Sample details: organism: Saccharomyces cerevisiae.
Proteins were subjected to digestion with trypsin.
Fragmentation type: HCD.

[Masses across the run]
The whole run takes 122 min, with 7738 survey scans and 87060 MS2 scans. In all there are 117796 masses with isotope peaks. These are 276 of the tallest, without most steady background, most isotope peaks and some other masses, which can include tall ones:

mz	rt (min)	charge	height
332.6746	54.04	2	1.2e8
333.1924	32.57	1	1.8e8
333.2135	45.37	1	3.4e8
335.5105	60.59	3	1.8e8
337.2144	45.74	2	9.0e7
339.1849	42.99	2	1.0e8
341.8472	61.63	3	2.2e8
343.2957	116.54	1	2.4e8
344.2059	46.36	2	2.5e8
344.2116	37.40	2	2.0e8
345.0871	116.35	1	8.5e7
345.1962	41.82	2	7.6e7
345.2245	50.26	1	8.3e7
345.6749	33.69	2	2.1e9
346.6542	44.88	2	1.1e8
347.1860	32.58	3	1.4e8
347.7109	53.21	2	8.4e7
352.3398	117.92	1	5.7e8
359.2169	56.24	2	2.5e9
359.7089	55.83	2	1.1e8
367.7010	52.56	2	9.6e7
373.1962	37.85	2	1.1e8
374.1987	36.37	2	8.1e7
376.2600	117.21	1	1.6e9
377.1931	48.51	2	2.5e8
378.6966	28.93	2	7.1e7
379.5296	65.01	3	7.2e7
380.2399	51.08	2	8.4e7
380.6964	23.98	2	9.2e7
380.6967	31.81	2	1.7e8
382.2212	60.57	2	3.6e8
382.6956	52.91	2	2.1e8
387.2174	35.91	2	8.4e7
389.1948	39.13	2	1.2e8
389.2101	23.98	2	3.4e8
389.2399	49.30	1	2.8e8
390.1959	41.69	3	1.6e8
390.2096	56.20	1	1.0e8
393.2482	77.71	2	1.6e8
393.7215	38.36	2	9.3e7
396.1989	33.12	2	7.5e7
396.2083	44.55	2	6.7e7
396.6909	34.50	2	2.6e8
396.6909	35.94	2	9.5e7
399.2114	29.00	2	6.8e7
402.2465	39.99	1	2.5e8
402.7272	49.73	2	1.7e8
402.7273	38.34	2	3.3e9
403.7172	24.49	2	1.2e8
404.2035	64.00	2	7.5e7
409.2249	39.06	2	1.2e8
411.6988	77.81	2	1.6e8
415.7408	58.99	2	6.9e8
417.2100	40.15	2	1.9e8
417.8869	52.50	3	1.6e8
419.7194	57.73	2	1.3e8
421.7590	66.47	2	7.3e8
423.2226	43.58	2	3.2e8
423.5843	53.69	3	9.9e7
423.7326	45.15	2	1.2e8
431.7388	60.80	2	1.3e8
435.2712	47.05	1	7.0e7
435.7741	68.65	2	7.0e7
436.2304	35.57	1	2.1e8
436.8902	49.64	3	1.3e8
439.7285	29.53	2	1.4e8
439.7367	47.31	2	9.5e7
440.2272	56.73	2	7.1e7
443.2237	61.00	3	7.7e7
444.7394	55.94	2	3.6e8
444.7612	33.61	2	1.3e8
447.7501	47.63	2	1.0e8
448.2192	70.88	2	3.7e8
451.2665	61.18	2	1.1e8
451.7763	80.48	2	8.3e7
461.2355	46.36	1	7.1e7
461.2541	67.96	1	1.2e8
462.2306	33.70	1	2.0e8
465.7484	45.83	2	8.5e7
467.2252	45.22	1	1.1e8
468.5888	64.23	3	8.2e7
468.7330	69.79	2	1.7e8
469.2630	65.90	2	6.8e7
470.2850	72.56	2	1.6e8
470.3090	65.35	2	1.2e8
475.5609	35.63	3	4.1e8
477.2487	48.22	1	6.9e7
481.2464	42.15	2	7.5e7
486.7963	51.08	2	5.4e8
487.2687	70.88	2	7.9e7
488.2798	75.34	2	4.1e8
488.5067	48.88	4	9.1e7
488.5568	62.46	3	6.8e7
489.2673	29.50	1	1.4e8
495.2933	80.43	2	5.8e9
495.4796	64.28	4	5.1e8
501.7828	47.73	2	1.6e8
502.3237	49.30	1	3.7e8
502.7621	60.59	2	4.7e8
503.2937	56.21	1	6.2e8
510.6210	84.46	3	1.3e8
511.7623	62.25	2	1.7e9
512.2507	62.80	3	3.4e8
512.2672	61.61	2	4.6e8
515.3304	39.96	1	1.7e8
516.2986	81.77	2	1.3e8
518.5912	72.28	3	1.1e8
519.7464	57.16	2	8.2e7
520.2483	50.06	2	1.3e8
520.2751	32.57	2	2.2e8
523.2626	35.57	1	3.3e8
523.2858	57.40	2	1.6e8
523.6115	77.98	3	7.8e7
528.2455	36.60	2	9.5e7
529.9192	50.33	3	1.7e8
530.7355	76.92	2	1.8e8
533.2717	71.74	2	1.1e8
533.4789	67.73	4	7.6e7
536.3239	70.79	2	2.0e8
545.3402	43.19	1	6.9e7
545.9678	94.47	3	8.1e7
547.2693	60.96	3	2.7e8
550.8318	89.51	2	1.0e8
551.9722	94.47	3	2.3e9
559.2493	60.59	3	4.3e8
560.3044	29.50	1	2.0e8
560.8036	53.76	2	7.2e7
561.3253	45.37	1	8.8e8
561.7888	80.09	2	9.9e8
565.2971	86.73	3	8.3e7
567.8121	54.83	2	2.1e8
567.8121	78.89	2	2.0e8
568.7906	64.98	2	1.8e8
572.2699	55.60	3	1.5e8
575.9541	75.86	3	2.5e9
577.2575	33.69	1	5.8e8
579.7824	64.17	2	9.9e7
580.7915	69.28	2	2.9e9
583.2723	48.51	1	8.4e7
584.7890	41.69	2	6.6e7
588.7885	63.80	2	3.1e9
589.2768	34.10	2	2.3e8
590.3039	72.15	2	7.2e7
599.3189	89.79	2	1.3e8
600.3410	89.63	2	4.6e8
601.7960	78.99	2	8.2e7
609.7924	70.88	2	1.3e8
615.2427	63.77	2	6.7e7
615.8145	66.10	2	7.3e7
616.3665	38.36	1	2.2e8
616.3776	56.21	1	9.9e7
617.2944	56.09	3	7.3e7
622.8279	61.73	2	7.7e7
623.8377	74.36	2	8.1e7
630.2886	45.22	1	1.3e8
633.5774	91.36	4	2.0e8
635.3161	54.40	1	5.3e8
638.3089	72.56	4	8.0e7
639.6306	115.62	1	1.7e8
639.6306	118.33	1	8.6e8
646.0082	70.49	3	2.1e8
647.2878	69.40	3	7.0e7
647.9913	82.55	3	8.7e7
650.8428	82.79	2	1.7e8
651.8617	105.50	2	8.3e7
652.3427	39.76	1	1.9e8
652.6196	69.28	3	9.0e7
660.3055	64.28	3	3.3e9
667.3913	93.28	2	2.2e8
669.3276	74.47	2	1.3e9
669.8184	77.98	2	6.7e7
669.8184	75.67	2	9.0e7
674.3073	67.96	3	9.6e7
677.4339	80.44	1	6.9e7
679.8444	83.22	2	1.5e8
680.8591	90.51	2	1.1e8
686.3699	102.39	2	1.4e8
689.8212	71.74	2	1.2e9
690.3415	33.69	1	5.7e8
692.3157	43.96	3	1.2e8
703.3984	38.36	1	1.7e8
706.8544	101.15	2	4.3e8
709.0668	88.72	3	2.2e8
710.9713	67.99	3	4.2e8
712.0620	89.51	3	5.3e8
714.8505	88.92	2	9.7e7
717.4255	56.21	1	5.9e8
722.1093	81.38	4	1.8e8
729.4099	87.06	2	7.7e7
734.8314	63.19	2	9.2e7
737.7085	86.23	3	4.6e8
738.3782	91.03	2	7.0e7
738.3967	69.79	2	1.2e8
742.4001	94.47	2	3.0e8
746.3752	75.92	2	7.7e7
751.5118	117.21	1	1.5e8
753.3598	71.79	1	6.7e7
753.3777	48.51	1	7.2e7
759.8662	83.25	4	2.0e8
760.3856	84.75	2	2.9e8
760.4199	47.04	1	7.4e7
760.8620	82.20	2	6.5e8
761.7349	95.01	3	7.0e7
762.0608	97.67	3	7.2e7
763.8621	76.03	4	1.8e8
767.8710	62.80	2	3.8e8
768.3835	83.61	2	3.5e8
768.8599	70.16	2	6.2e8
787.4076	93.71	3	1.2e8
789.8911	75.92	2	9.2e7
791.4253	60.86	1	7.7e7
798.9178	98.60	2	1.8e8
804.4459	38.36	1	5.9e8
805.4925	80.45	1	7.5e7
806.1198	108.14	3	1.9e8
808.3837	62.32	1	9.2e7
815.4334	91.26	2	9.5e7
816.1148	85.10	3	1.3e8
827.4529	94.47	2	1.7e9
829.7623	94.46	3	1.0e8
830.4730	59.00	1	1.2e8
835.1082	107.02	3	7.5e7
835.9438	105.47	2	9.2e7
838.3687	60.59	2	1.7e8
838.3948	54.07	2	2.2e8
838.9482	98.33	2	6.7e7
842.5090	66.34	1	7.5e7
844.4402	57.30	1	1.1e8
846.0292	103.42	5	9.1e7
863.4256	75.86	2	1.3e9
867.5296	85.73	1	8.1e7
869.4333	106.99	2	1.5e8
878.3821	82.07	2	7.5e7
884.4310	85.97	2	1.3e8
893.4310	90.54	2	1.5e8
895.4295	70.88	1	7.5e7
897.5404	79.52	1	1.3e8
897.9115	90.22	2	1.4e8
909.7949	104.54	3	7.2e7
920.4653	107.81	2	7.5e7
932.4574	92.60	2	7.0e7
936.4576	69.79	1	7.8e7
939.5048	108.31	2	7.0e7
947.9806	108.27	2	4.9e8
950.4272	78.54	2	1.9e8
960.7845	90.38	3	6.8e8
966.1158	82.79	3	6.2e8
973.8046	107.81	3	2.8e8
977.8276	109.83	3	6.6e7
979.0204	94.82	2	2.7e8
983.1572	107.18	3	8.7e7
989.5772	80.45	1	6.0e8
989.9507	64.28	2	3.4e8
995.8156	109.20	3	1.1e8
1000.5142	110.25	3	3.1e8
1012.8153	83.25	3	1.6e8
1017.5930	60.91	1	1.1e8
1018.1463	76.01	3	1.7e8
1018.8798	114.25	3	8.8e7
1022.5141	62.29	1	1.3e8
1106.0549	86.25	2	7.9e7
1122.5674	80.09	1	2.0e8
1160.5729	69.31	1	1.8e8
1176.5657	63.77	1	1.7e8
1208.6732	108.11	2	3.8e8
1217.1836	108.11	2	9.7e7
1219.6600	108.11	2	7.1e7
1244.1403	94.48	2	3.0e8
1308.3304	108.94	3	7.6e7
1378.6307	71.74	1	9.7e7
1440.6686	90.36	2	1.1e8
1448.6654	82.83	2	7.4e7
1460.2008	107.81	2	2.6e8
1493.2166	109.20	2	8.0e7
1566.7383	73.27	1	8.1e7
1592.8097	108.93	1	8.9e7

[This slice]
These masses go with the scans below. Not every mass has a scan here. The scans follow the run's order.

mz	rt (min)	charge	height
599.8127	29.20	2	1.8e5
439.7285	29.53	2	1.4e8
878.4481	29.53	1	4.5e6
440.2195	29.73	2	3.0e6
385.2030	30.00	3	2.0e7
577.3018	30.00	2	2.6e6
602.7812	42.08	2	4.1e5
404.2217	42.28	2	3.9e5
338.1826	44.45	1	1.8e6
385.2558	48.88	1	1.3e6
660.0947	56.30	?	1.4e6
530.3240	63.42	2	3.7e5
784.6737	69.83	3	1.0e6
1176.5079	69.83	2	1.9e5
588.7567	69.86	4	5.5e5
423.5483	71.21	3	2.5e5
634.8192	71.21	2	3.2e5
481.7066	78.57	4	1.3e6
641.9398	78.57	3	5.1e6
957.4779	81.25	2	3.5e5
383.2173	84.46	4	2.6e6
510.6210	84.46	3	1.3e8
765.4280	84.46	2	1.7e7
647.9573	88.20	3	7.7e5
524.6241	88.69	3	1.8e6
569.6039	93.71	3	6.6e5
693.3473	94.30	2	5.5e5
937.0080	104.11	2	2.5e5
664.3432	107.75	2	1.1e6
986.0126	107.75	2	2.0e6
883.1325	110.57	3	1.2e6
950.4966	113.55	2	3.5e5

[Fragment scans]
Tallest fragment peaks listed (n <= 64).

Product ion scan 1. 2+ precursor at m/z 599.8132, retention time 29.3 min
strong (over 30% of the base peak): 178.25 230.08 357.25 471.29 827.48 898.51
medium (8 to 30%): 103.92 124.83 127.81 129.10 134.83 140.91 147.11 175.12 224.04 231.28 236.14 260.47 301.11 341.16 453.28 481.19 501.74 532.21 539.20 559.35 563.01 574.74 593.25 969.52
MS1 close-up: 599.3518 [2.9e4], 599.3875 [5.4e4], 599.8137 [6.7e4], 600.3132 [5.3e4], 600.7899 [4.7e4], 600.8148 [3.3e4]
Annotation: 147.11 is y1, 827.48 is y8, 898.51 is y9, 230.08 is b2, 301.11 is b3, 129.10 is y1-H2O
Peptide call: NDAASAGHISKK (confidence 0.90)

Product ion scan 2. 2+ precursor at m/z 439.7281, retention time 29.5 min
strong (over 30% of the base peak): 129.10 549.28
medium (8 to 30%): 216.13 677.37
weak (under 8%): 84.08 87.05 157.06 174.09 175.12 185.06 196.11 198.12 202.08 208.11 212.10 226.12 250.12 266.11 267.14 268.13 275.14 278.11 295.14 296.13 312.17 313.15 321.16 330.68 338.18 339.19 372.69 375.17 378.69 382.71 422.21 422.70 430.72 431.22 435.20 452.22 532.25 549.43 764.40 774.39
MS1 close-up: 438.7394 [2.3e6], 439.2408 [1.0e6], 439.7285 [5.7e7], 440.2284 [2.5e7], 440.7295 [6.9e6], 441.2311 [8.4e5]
Annotation: 175.12 is y1, 338.18 is y2, 452.22 is y3, 549.28 is y4, 275.14 is y4 2+, 677.37 is y5, 339.19 is y5 2+, 764.40 is y6, 382.71 is y6 2+, 202.08 is b2, 321.16 is y2-NH3, 435.20 is y3-NH3, 532.25 is y4-NH3, 330.68 is y5-NH3 2+, 185.06 is b2-NH3, 312.17 is b3-H2O, 313.15 is b3-NH3, 87.05 is a1, 174.09 is a2, 430.72 is precursor-H2O 2+, 431.22 is precursor-NH3 2+, 198.12 is internal SK-H2O, 212.10 is internal PN, 216.13 is internal SK, 250.12 is internal NY-CO, 278.11 is internal NY, 375.17 is internal PNY, 84.08 is K-NH3 immonium
Peptide call: NSKPNYR (confidence 0.99)

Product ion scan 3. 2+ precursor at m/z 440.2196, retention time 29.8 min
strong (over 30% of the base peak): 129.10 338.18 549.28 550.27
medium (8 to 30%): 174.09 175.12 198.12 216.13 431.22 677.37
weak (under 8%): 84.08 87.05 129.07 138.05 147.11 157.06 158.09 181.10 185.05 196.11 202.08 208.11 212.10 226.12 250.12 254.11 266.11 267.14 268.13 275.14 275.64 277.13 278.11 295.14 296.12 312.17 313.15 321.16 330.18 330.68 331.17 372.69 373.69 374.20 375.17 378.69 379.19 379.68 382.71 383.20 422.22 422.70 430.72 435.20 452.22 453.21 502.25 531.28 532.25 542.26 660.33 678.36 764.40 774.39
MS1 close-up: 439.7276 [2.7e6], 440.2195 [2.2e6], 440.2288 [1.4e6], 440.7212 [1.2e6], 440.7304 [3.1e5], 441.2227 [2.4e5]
Compared with scan 2, the neutral mass is about 0.98 Da heavier. Shared peaks include that scan's b2, y1 and y2. Moved by the same mass, divided by the ion's charge: scan 2's y3 to 453.21, y4 to 550.27, y4 2+ to 275.64, y5 to 678.36, y6 2+ to 383.20.
Annotation: 175.12 is y1, 338.18 is y2, 453.21 is y3, 550.27 is y4, 275.64 is y4 2+, 678.36 is y5, 383.20 is y6 2+, 202.08 is b2, 330.18 is b3, 542.26 is b5, 158.09 is y1-NH3, 321.16 is y2-NH3, 435.20 is y3-H2O, 532.25 is y4-H2O, 331.17 is y5-NH3 2+, 374.20 is y6-H2O 2+, 185.05 is b2-NH3, 312.17 is b3-H2O, 313.15 is b3-NH3, 87.05 is a1, 174.09 is a2, 431.22 is precursor-H2O 2+, 198.12 is internal SK-H2O, 216.13 is internal SK, 84.08 is K-NH3 immonium
Peptide call: NSKPN[+0.9840]YR (confidence 0.55); alternatively N[+0.9840]SKPNYR (confidence 0.40)

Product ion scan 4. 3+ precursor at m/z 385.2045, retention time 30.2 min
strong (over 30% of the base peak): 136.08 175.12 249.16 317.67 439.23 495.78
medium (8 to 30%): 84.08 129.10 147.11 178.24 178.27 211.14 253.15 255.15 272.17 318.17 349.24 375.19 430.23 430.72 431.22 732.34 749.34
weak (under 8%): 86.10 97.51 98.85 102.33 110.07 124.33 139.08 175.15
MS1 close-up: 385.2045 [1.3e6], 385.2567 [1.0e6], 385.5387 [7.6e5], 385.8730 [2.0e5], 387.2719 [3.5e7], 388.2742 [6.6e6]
Annotation: 175.12 is y1, 253.15 is y4 2+, 317.67 is y5 2+, 375.19 is y6 2+, 439.23 is y7 2+, 495.78 is y8 2+, 732.34 is y6-NH3, 430.23 is y7-H2O 2+, 430.72 is y7-NH3 2+, 249.16 is a2, 86.10 is L/I immonium, 136.08 is Y immonium
Peptide call: YIKDESSRR (confidence 0.99)

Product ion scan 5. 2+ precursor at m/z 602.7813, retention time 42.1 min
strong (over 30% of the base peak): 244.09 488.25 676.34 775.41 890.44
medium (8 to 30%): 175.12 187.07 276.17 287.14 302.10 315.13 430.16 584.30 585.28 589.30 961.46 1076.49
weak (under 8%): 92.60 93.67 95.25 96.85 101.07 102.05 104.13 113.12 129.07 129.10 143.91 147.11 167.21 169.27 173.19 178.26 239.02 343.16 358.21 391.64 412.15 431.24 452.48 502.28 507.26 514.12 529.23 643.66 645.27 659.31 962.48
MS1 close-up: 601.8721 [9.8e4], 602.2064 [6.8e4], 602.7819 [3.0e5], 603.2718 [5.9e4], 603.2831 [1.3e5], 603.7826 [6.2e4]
Annotation: 175.12 is y1, 431.24 is y3, 502.28 is y4, 589.30 is y5, 676.34 is y6, 775.41 is y7, 890.44 is y8, 961.46 is y9, 1076.49 is y10, 129.07 is b2, 244.09 is b3, 315.13 is b4, 430.16 is b5, 529.23 is b6, 659.31 is y6-NH3, 412.15 is b5-H2O, 101.07 is a2, 287.14 is a4, 187.07 is internal AD, 302.10 is internal DAD
Peptide call: GADADVSSAQQR (confidence 0.99)

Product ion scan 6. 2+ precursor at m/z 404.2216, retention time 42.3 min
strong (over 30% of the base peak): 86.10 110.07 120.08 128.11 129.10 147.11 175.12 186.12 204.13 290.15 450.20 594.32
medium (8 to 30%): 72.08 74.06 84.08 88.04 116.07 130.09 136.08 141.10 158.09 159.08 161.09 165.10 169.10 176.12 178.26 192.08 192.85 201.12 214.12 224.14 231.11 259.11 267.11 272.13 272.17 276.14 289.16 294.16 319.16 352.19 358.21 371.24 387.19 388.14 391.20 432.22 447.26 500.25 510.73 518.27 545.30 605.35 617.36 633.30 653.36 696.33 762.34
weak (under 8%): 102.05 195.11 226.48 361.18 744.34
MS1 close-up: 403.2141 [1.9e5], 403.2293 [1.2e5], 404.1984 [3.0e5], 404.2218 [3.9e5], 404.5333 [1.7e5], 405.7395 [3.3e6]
Annotation: 147.11 is y1, 204.13 is y2, 319.16 is y3, 447.26 is y4, 594.32 is y5, 214.12 is b2, 361.18 is b3, 129.10 is y1-H2O, 130.09 is y1-NH3, 186.12 is a2, 391.20 is internal FKD, 72.08 is V immonium, 84.08 is K-NH3 immonium, 88.04 is D immonium, 120.08 is F immonium
Peptide call: NVFKDGK (confidence 0.75)

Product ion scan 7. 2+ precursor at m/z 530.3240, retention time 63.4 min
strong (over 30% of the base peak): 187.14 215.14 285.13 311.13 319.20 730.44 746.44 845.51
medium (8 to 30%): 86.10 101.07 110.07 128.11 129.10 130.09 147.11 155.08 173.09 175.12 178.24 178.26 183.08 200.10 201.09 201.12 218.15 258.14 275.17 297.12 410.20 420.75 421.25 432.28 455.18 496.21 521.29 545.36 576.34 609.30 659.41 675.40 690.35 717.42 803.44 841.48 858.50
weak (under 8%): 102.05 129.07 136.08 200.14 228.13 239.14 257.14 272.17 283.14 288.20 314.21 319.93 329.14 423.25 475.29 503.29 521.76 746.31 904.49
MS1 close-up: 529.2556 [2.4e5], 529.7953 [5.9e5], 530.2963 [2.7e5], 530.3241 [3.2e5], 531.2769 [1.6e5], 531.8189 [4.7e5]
Annotation: 147.11 is y1, 275.17 is y2, 475.29 is y4, 576.34 is y5, 675.40 is y6, 746.44 is y7, 845.51 is y8, 215.14 is b2, 314.21 is b3, 129.10 is y1-H2O, 130.09 is y1-NH3, 258.14 is y2-NH3, 187.14 is a2, 86.10 is L/I immonium, 101.07 is Q immonium
Peptide call: TIVAVTTVQK (confidence 0.99)
Likely also present: EAQANLLTAK, charge 2, m/z 529.80; its peaks: 201.09 is b2, 218.15 is y2, 319.20 is y3, 329.14 is b3, 432.28 is y4, 545.36 is y5, 659.41 is y6, 730.44 is y7, 858.50 is y8

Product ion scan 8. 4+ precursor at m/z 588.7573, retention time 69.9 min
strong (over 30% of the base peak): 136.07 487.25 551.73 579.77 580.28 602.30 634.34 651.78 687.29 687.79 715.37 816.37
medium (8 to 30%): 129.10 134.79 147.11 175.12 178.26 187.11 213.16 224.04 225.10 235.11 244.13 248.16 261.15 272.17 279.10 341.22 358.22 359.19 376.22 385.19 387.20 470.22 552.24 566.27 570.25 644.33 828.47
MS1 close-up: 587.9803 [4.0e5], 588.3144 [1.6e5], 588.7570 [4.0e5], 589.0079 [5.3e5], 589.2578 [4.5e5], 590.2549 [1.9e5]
Annotation: 147.11 is y1, 261.15 is y2, 487.25 is y4, 244.13 is y4 2+, 816.37 is y7, 225.10 is b2, 551.73 is b9 2+, 651.78 is b11 2+, 687.29 is b12 2+, 129.10 is y1-H2O, 470.22 is y4-NH3, 235.11 is internal AY, 279.10 is internal YD, 136.07 is Y immonium, 687.79 is b12 2+ M+1
Peptide call: SHGEVHYYEAEAYDVDPENK (confidence 0.90)

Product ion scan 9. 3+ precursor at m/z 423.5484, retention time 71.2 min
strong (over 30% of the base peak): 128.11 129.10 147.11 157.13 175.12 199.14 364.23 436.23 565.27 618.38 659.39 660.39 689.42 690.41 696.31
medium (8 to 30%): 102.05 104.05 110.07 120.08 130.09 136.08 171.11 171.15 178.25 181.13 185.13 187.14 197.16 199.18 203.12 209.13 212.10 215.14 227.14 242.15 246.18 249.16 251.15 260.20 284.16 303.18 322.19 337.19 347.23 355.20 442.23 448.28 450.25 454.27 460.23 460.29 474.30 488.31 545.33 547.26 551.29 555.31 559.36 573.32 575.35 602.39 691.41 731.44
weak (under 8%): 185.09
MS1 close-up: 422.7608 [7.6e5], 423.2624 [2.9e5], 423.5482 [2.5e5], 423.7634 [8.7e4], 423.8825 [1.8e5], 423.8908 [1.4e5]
Annotation: 175.12 is y1, 322.19 is y2, 436.23 is y3, 565.27 is y4, 696.31 is y5, 460.23 is b4, 573.32 is b5, 547.26 is y4-H2O, 442.23 is b4-H2O, 555.31 is b5-H2O, 545.33 is a5, 102.05 is E immonium, 104.05 is M immonium, 120.08 is F immonium
Peptide call: KTETLMENFR (confidence 0.99)

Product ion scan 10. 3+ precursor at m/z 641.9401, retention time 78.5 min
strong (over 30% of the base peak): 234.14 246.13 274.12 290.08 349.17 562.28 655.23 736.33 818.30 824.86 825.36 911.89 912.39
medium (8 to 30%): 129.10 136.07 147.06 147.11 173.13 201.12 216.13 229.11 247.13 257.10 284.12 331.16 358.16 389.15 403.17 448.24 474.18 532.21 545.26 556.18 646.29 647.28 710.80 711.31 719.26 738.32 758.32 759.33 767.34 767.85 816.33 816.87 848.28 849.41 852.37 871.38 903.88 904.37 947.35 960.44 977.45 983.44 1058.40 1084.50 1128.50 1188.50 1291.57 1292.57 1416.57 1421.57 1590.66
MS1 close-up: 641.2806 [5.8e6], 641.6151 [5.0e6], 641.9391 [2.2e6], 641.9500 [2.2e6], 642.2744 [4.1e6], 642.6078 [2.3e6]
Annotation: 147.11 is y1, 234.14 is y2, 349.17 is y3, 448.24 is y4, 562.28 is y5, 736.33 is y6, 849.41 is y7, 274.12 is b2, 389.15 is b3, 655.23 is b5, 818.30 is b6, 947.35 is b7, 1188.50 is b9, 129.10 is y1-H2O, 216.13 is y2-H2O, 331.16 is y3-H2O, 545.26 is y5-NH3, 960.44 is y8-NH3, 759.33 is y12-H2O 2+, 904.37 is y14-NH3 2+, 246.13 is a2, 290.08 is internal C[+71.0371]D, 403.17 is internal C[+71.0371]DI, 136.07 is Y immonium
Peptide call: VC[+71.0371]DIEYEQLC[+71.0371]NVDSK + an aluminium ion in place of three protons (+23.958 Da) (site open) (confidence 0.40)

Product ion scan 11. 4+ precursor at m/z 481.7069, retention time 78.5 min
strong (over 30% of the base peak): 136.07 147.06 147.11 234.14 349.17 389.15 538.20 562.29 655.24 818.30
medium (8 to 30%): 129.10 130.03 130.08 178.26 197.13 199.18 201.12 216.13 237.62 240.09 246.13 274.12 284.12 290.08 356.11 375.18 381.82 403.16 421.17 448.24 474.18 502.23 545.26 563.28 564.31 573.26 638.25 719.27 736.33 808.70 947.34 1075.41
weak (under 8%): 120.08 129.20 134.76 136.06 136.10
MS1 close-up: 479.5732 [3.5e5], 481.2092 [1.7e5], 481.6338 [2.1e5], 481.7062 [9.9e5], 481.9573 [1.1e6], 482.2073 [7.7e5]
Annotation: 147.11 is y1, 234.14 is y2, 349.17 is y3, 448.24 is y4, 562.29 is y5, 736.33 is y6, 274.12 is b2, 389.15 is b3, 502.23 is b4, 655.24 is b5, 818.30 is b6, 947.34 is b7, 1075.41 is b8, 129.10 is y1-H2O, 130.08 is y1-NH3, 216.13 is y2-H2O, 545.26 is y5-NH3, 246.13 is a2, 290.08 is internal C[+71.0371]D, 403.16 is internal YEQ-H2O, 421.17 is internal YEQ, 136.07 is Y immonium
Peptide call: VC[+71.0371]DIEYEQLC[+71.0371]NVDSK + an aluminium ion in place of three protons (+23.958 Da) (site open) (confidence 0.40)

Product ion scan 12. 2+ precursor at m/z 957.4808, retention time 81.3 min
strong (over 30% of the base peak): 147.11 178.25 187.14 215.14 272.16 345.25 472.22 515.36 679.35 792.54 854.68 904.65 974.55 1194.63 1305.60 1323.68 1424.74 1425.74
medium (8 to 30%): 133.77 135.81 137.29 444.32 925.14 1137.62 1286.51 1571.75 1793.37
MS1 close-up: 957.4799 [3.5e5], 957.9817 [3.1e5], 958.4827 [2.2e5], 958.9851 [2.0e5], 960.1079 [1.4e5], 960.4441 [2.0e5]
Annotation: 147.11 is y1, 345.25 is y3, 444.32 is y4, 515.36 is y5, 974.55 is y10, 1137.62 is y11, 1194.63 is y12, 1323.68 is y13, 1424.74 is y14, 1571.75 is y15, 215.14 is b2, 272.16 is b3, 1286.51 is b13, 472.22 is b5-H2O, 187.14 is a2, 1425.74 is y14 M+1
Peptide call: TLGAM[+15.9949]TEGYSGSDIAVVVK (confidence 0.99)

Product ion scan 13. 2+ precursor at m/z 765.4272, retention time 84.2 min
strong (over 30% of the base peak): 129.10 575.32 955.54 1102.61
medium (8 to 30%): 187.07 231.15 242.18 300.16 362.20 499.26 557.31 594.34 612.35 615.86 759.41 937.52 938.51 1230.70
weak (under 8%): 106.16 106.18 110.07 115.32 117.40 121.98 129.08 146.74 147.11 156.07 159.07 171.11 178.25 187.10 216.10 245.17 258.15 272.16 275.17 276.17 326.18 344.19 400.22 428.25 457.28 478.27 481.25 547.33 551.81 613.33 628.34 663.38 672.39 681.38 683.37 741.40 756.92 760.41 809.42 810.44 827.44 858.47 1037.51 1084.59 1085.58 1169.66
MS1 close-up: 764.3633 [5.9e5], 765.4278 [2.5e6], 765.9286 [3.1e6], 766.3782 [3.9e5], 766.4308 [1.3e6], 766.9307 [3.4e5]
Annotation: 147.11 is y1, 275.17 is y2, 362.20 is y3, 499.26 is y4, 612.35 is y5, 759.41 is y6, 858.47 is y7, 955.54 is y8, 478.27 is y8 2+, 1102.61 is y9, 551.81 is y9 2+, 1230.70 is y10, 615.86 is y10 2+, 672.39 is y11 2+, 187.07 is b2, 300.16 is b3, 428.25 is b4, 575.32 is b5, 628.34 is b11 2+, 129.10 is y1-H2O, 258.15 is y2-NH3, 344.19 is y3-H2O, 481.25 is y4-H2O, 594.34 is y5-H2O, 741.40 is y6-H2O, 937.52 is y8-H2O, 938.51 is y8-NH3, 1084.59 is y9-H2O, 1085.58 is y9-NH3, 663.38 is y11-H2O 2+, 557.31 is b5-H2O, 683.37 is b12-H2O 2+, 272.16 is a3, 547.33 is a5, 756.92 is precursor-NH3 2+, 216.10 is internal SQ, 242.18 is internal IK, 276.17 is internal KF, 110.07 is H immonium
Peptide call: DAIKFPVFIHSQK (confidence 0.99)

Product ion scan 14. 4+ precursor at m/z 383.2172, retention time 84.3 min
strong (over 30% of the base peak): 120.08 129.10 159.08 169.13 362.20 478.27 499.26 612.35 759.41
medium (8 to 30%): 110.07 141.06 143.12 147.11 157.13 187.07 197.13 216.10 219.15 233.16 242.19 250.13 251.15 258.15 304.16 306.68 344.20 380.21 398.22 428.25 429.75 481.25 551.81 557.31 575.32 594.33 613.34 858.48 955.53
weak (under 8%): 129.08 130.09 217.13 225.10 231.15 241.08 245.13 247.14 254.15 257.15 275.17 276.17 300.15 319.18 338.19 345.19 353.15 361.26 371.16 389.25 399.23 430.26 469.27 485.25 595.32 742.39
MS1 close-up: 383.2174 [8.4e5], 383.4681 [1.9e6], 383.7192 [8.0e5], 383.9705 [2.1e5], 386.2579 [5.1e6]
Same neutral mass as scan 13, in a different charge state and at about the same time. Recurring here: that scan's y3, y4, y5, y6, y7, y8, y8 2+ and y9 2+.
Annotation: 147.11 is y1, 275.17 is y2, 362.20 is y3, 499.26 is y4, 250.13 is y4 2+, 612.35 is y5, 306.68 is y5 2+, 759.41 is y6, 380.21 is y6 2+, 858.48 is y7, 429.75 is y7 2+, 955.53 is y8, 478.27 is y8 2+, 319.18 is y8 3+, 551.81 is y9 2+, 187.07 is b2, 300.15 is b3, 428.25 is b4, 575.32 is b5, 129.10 is y1-H2O, 130.09 is y1-NH3, 344.20 is y3-H2O, 481.25 is y4-H2O, 594.33 is y5-H2O, 595.32 is y5-NH3, 742.39 is y6-NH3, 469.27 is y8-H2O 2+, 557.31 is b5-H2O, 159.08 is a2, 169.13 is internal PV-CO, 197.13 is internal PV, 216.10 is internal SQ, 217.13 is internal FP-CO, 219.15 is internal VF-CO, 225.10 is internal HS, 242.19 is internal IK, 245.13 is internal FP, 247.14 is internal VF, 251.15 is internal IH, 276.17 is internal KF, 353.15 is internal HSQ, 389.25 is internal IKF, 398.22 is internal FIH, 485.25 is internal FIHS, 110.07 is H immonium, 120.08 is F immonium
Peptide call: DAIKFPVFIHSQK (confidence 0.99)

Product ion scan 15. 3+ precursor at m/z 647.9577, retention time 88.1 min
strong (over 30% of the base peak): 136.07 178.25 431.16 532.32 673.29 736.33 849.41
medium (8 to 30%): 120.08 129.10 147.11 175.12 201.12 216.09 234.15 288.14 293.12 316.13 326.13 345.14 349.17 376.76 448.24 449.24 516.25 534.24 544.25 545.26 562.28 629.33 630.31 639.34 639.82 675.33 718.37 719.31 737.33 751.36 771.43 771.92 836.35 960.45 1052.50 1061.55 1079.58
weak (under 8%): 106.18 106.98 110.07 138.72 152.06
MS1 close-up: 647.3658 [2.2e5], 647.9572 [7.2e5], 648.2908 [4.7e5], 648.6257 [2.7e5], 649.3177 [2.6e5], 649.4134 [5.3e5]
Annotation: 147.11 is y1, 234.15 is y2, 349.17 is y3, 448.24 is y4, 562.28 is y5, 736.33 is y6, 849.41 is y7, 316.13 is b2, 431.16 is b3, 544.25 is b4, 673.29 is b5, 836.35 is b6, 129.10 is y1-H2O, 545.26 is y5-NH3, 719.31 is y6-NH3, 960.45 is y8-NH3, 288.14 is a2, 516.25 is a4, 136.07 is Y immonium
Peptide call: [+42.0106]-VC[+71.0371]DIEYEQLC[+71.0371]NVDSK (confidence 0.40)

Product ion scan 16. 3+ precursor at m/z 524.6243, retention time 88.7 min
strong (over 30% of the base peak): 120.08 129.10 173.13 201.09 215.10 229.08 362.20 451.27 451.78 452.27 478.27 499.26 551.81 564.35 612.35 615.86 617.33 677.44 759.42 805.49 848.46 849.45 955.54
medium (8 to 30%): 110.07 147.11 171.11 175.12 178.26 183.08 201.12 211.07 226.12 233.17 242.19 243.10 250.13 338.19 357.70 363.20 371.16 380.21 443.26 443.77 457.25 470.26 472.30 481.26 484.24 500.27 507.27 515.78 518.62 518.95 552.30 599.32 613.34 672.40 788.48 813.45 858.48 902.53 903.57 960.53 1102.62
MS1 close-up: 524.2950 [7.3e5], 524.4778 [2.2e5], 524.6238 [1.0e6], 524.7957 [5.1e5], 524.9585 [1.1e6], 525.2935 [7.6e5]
Against scan 13, the neutral mass is about 42.01 Da heavier. Recurring here: scan 13's y6, y7, y8, y8 2+, y9, y9 2+, y10 2+ and y11 2+. Shifted by that mass: scan 13's b2 to 229.08, b4 to 470.26, b5 to 617.33.
Annotation: 147.11 is y1, 362.20 is y3, 499.26 is y4, 250.13 is y4 2+, 612.35 is y5, 759.42 is y6, 380.21 is y6 2+, 858.48 is y7, 955.54 is y8, 478.27 is y8 2+, 1102.62 is y9, 551.81 is y9 2+, 615.86 is y10 2+, 672.40 is y11 2+, 229.08 is b2, 470.26 is b4, 617.33 is b5, 357.70 is b6 2+, 813.45 is b7, 960.53 is b8, 129.10 is y1-H2O, 481.26 is y4-H2O, 211.07 is b2-H2O, 599.32 is b5-H2O, 201.09 is a2, 518.62 is precursor-H2O 3+, 518.95 is precursor-NH3 3+, 242.19 is internal IK, 338.19 is internal IHS, 110.07 is H immonium, 120.08 is F immonium
Peptide call: [+42.0106]-DAIKFPVFIHSQK (confidence 0.60)

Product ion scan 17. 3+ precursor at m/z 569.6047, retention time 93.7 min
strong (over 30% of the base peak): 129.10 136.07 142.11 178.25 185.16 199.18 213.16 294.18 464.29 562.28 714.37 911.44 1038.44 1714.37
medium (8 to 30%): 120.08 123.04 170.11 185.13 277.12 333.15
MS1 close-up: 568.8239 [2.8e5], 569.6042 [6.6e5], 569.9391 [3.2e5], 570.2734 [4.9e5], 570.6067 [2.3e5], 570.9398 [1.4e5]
Annotation: -
Peptide call: unassigned

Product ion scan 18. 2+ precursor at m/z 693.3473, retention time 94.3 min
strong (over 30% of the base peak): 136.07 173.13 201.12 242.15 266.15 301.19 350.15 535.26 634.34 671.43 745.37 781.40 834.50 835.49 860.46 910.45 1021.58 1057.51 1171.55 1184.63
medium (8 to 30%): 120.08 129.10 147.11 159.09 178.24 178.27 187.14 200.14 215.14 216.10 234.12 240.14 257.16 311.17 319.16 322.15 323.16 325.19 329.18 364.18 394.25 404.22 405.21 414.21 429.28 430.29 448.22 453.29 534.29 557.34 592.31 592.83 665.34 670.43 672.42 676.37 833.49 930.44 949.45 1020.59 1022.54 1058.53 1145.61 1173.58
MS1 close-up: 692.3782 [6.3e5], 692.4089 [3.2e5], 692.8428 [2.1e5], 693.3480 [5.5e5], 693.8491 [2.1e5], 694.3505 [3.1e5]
Annotation: 404.22 is y4, 535.26 is y5, 634.34 is y6, 781.40 is y7, 910.45 is y8, 1057.51 is y9, 1171.55 is y10, 215.14 is b2, 329.18 is b3, 311.17 is b3-H2O, 187.14 is a2, 301.19 is a3, 120.08 is F immonium
Peptide call: ITNFEFVMTGAR (confidence 0.99)

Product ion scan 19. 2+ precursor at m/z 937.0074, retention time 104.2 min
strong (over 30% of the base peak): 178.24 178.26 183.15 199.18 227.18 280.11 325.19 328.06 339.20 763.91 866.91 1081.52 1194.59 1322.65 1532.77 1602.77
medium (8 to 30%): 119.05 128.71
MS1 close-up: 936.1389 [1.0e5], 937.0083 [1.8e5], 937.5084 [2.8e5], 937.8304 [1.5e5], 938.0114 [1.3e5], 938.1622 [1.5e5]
Annotation: 1081.52 is y9, 1194.59 is y10, 1322.65 is y11, 1532.77 is y13, 227.18 is b2, 199.18 is a2, 339.20 is internal PIQ
Peptide call: ILNPIQINFLEDTTNK (confidence 0.90)

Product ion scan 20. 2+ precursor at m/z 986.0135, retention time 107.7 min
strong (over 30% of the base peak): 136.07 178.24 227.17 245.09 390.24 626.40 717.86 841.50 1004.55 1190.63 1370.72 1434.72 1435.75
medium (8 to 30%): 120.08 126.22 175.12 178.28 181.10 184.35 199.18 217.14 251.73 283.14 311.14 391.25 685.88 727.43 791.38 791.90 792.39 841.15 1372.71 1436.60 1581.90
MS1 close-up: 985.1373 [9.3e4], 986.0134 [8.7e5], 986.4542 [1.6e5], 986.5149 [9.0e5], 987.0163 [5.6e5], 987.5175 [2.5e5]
Annotation: 175.12 is y1, 626.40 is y5, 841.50 is y7, 1004.55 is y8, 1190.63 is y9, 1434.72 is y11, 717.86 is y11 2+, 227.17 is b2, 390.24 is b3, 1370.72 is y11-CH4SO, 199.18 is a2, 245.09 is internal PM[+15.9949], 120.08 is F immonium, 136.07 is Y immonium
Peptide call: LLYFPM[+15.9949]WYNTPLQLR (confidence 0.99)

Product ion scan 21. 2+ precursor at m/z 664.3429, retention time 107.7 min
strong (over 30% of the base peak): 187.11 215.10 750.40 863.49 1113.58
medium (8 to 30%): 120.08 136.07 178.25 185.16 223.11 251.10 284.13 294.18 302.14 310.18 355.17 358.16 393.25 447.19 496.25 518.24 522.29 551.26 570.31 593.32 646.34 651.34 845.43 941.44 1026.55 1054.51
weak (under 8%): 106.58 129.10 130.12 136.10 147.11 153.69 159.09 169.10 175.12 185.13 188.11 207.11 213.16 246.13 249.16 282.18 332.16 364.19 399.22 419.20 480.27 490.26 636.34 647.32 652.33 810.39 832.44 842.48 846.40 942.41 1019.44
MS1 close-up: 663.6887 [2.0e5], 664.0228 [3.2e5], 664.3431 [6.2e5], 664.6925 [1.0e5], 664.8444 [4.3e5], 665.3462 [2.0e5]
Annotation: 147.11 is y1, 294.18 is y2, 393.25 is y3, 522.29 is y4, 651.34 is y5, 750.40 is y6, 863.49 is y7, 1026.55 is y8, 1113.58 is y9, 215.10 is b2, 302.14 is b3, 284.13 is b3-H2O, 447.19 is b4-H2O, 187.11 is a2, 185.16 is internal LV-CO, 213.16 is internal LV, 358.16 is internal VEE, 120.08 is F immonium, 136.07 is Y immonium, 188.11 is a2 M+1
Peptide call: DVSYLVEEVFK (confidence 0.99)

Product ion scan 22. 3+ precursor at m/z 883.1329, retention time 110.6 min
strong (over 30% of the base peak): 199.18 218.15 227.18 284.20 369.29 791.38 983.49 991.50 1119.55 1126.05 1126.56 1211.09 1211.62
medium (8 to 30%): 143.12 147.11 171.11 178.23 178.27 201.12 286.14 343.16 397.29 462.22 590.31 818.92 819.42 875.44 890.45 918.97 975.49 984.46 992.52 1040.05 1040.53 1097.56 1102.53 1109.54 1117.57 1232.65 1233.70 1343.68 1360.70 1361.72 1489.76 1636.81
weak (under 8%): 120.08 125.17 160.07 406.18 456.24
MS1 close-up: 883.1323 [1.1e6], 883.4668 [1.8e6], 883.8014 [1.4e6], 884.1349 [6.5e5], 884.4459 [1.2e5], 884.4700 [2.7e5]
Annotation: 147.11 is y1, 218.15 is y2, 462.22 is y4, 590.31 is y5, 791.38 is y7, 890.45 is y8, 991.50 is y9, 1119.55 is y10, 1232.65 is y11, 1360.70 is y12, 1489.76 is y13, 1636.81 is y14, 818.92 is y14 2+, 875.44 is y15 2+, 918.97 is y16 2+, 983.49 is y17 2+, 1040.05 is y18 2+, 1097.56 is y19 2+, 1126.05 is y20 2+, 1211.09 is y22 2+, 227.18 is b2, 284.20 is b3, 201.12 is y2-NH3, 1102.53 is y10-NH3, 1343.68 is y12-NH3, 199.18 is a2, 143.12 is internal LG-CO, 171.11 is internal LG, 286.14 is internal IGD, 120.08 is F immonium, 819.42 is y14 2+ M+1
Peptide call: LLGIGDIESLFEQLQTVSNKEDAK (confidence 0.99)

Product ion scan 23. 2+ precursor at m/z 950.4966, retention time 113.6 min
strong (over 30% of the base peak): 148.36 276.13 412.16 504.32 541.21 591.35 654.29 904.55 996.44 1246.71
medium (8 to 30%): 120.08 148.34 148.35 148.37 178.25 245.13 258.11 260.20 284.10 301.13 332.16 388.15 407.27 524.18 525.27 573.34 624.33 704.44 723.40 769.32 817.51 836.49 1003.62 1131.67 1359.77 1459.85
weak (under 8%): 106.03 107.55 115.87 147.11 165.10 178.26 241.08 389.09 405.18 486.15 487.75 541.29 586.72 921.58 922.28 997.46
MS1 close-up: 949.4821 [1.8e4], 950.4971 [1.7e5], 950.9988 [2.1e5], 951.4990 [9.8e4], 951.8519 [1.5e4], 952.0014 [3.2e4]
Annotation: -
Peptide call: unidentified

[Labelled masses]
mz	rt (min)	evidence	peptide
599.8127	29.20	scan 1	NDAASAGHISKK
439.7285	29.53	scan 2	NSKPNYR
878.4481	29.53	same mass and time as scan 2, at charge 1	NSKPNYR
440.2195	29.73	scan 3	NSKPN[+0.9840]YR (site uncertain)
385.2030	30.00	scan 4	YIKDESSRR
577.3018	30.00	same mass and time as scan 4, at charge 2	YIKDESSRR
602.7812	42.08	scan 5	GADADVSSAQQR
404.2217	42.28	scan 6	NVFKDGK (uncertain)
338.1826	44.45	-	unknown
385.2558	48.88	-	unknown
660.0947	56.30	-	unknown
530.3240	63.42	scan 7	TIVAVTTVQK
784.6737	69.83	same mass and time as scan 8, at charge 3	SHGEVHYYEAEAYDVDPENK
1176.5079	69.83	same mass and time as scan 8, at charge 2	SHGEVHYYEAEAYDVDPENK
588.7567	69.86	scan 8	SHGEVHYYEAEAYDVDPENK
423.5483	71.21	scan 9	KTETLMENFR
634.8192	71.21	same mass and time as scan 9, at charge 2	KTETLMENFR
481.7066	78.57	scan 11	VC[+71.0371]DIEYEQLC[+71.0371]NVDSK plus an aluminium ion in place of three protons (+23.958 Da), site not determined (only a guess)
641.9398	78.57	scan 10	VC[+71.0371]DIEYEQLC[+71.0371]NVDSK + an aluminium ion in place of three protons (+23.958 Da) (site open) (only a guess)
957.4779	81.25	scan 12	TLGAM[+15.9949]TEGYSGSDIAVVVK
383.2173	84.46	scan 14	DAIKFPVFIHSQK
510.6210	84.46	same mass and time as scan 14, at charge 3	DAIKFPVFIHSQK
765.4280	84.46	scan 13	DAIKFPVFIHSQK
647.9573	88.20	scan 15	[+42.0106]-VC[+71.0371]DIEYEQLC[+71.0371]NVDSK (only a guess)
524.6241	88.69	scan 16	[+42.0106]-DAIKFPVFIHSQK (uncertain)
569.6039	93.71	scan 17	unknown
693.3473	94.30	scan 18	ITNFEFVMTGAR
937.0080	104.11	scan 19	ILNPIQINFLEDTTNK
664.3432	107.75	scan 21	DVSYLVEEVFK
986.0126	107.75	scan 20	LLYFPM[+15.9949]WYNTPLQLR
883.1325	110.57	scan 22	LLGIGDIESLFEQLQTVSNKEDAK
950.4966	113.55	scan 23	unknown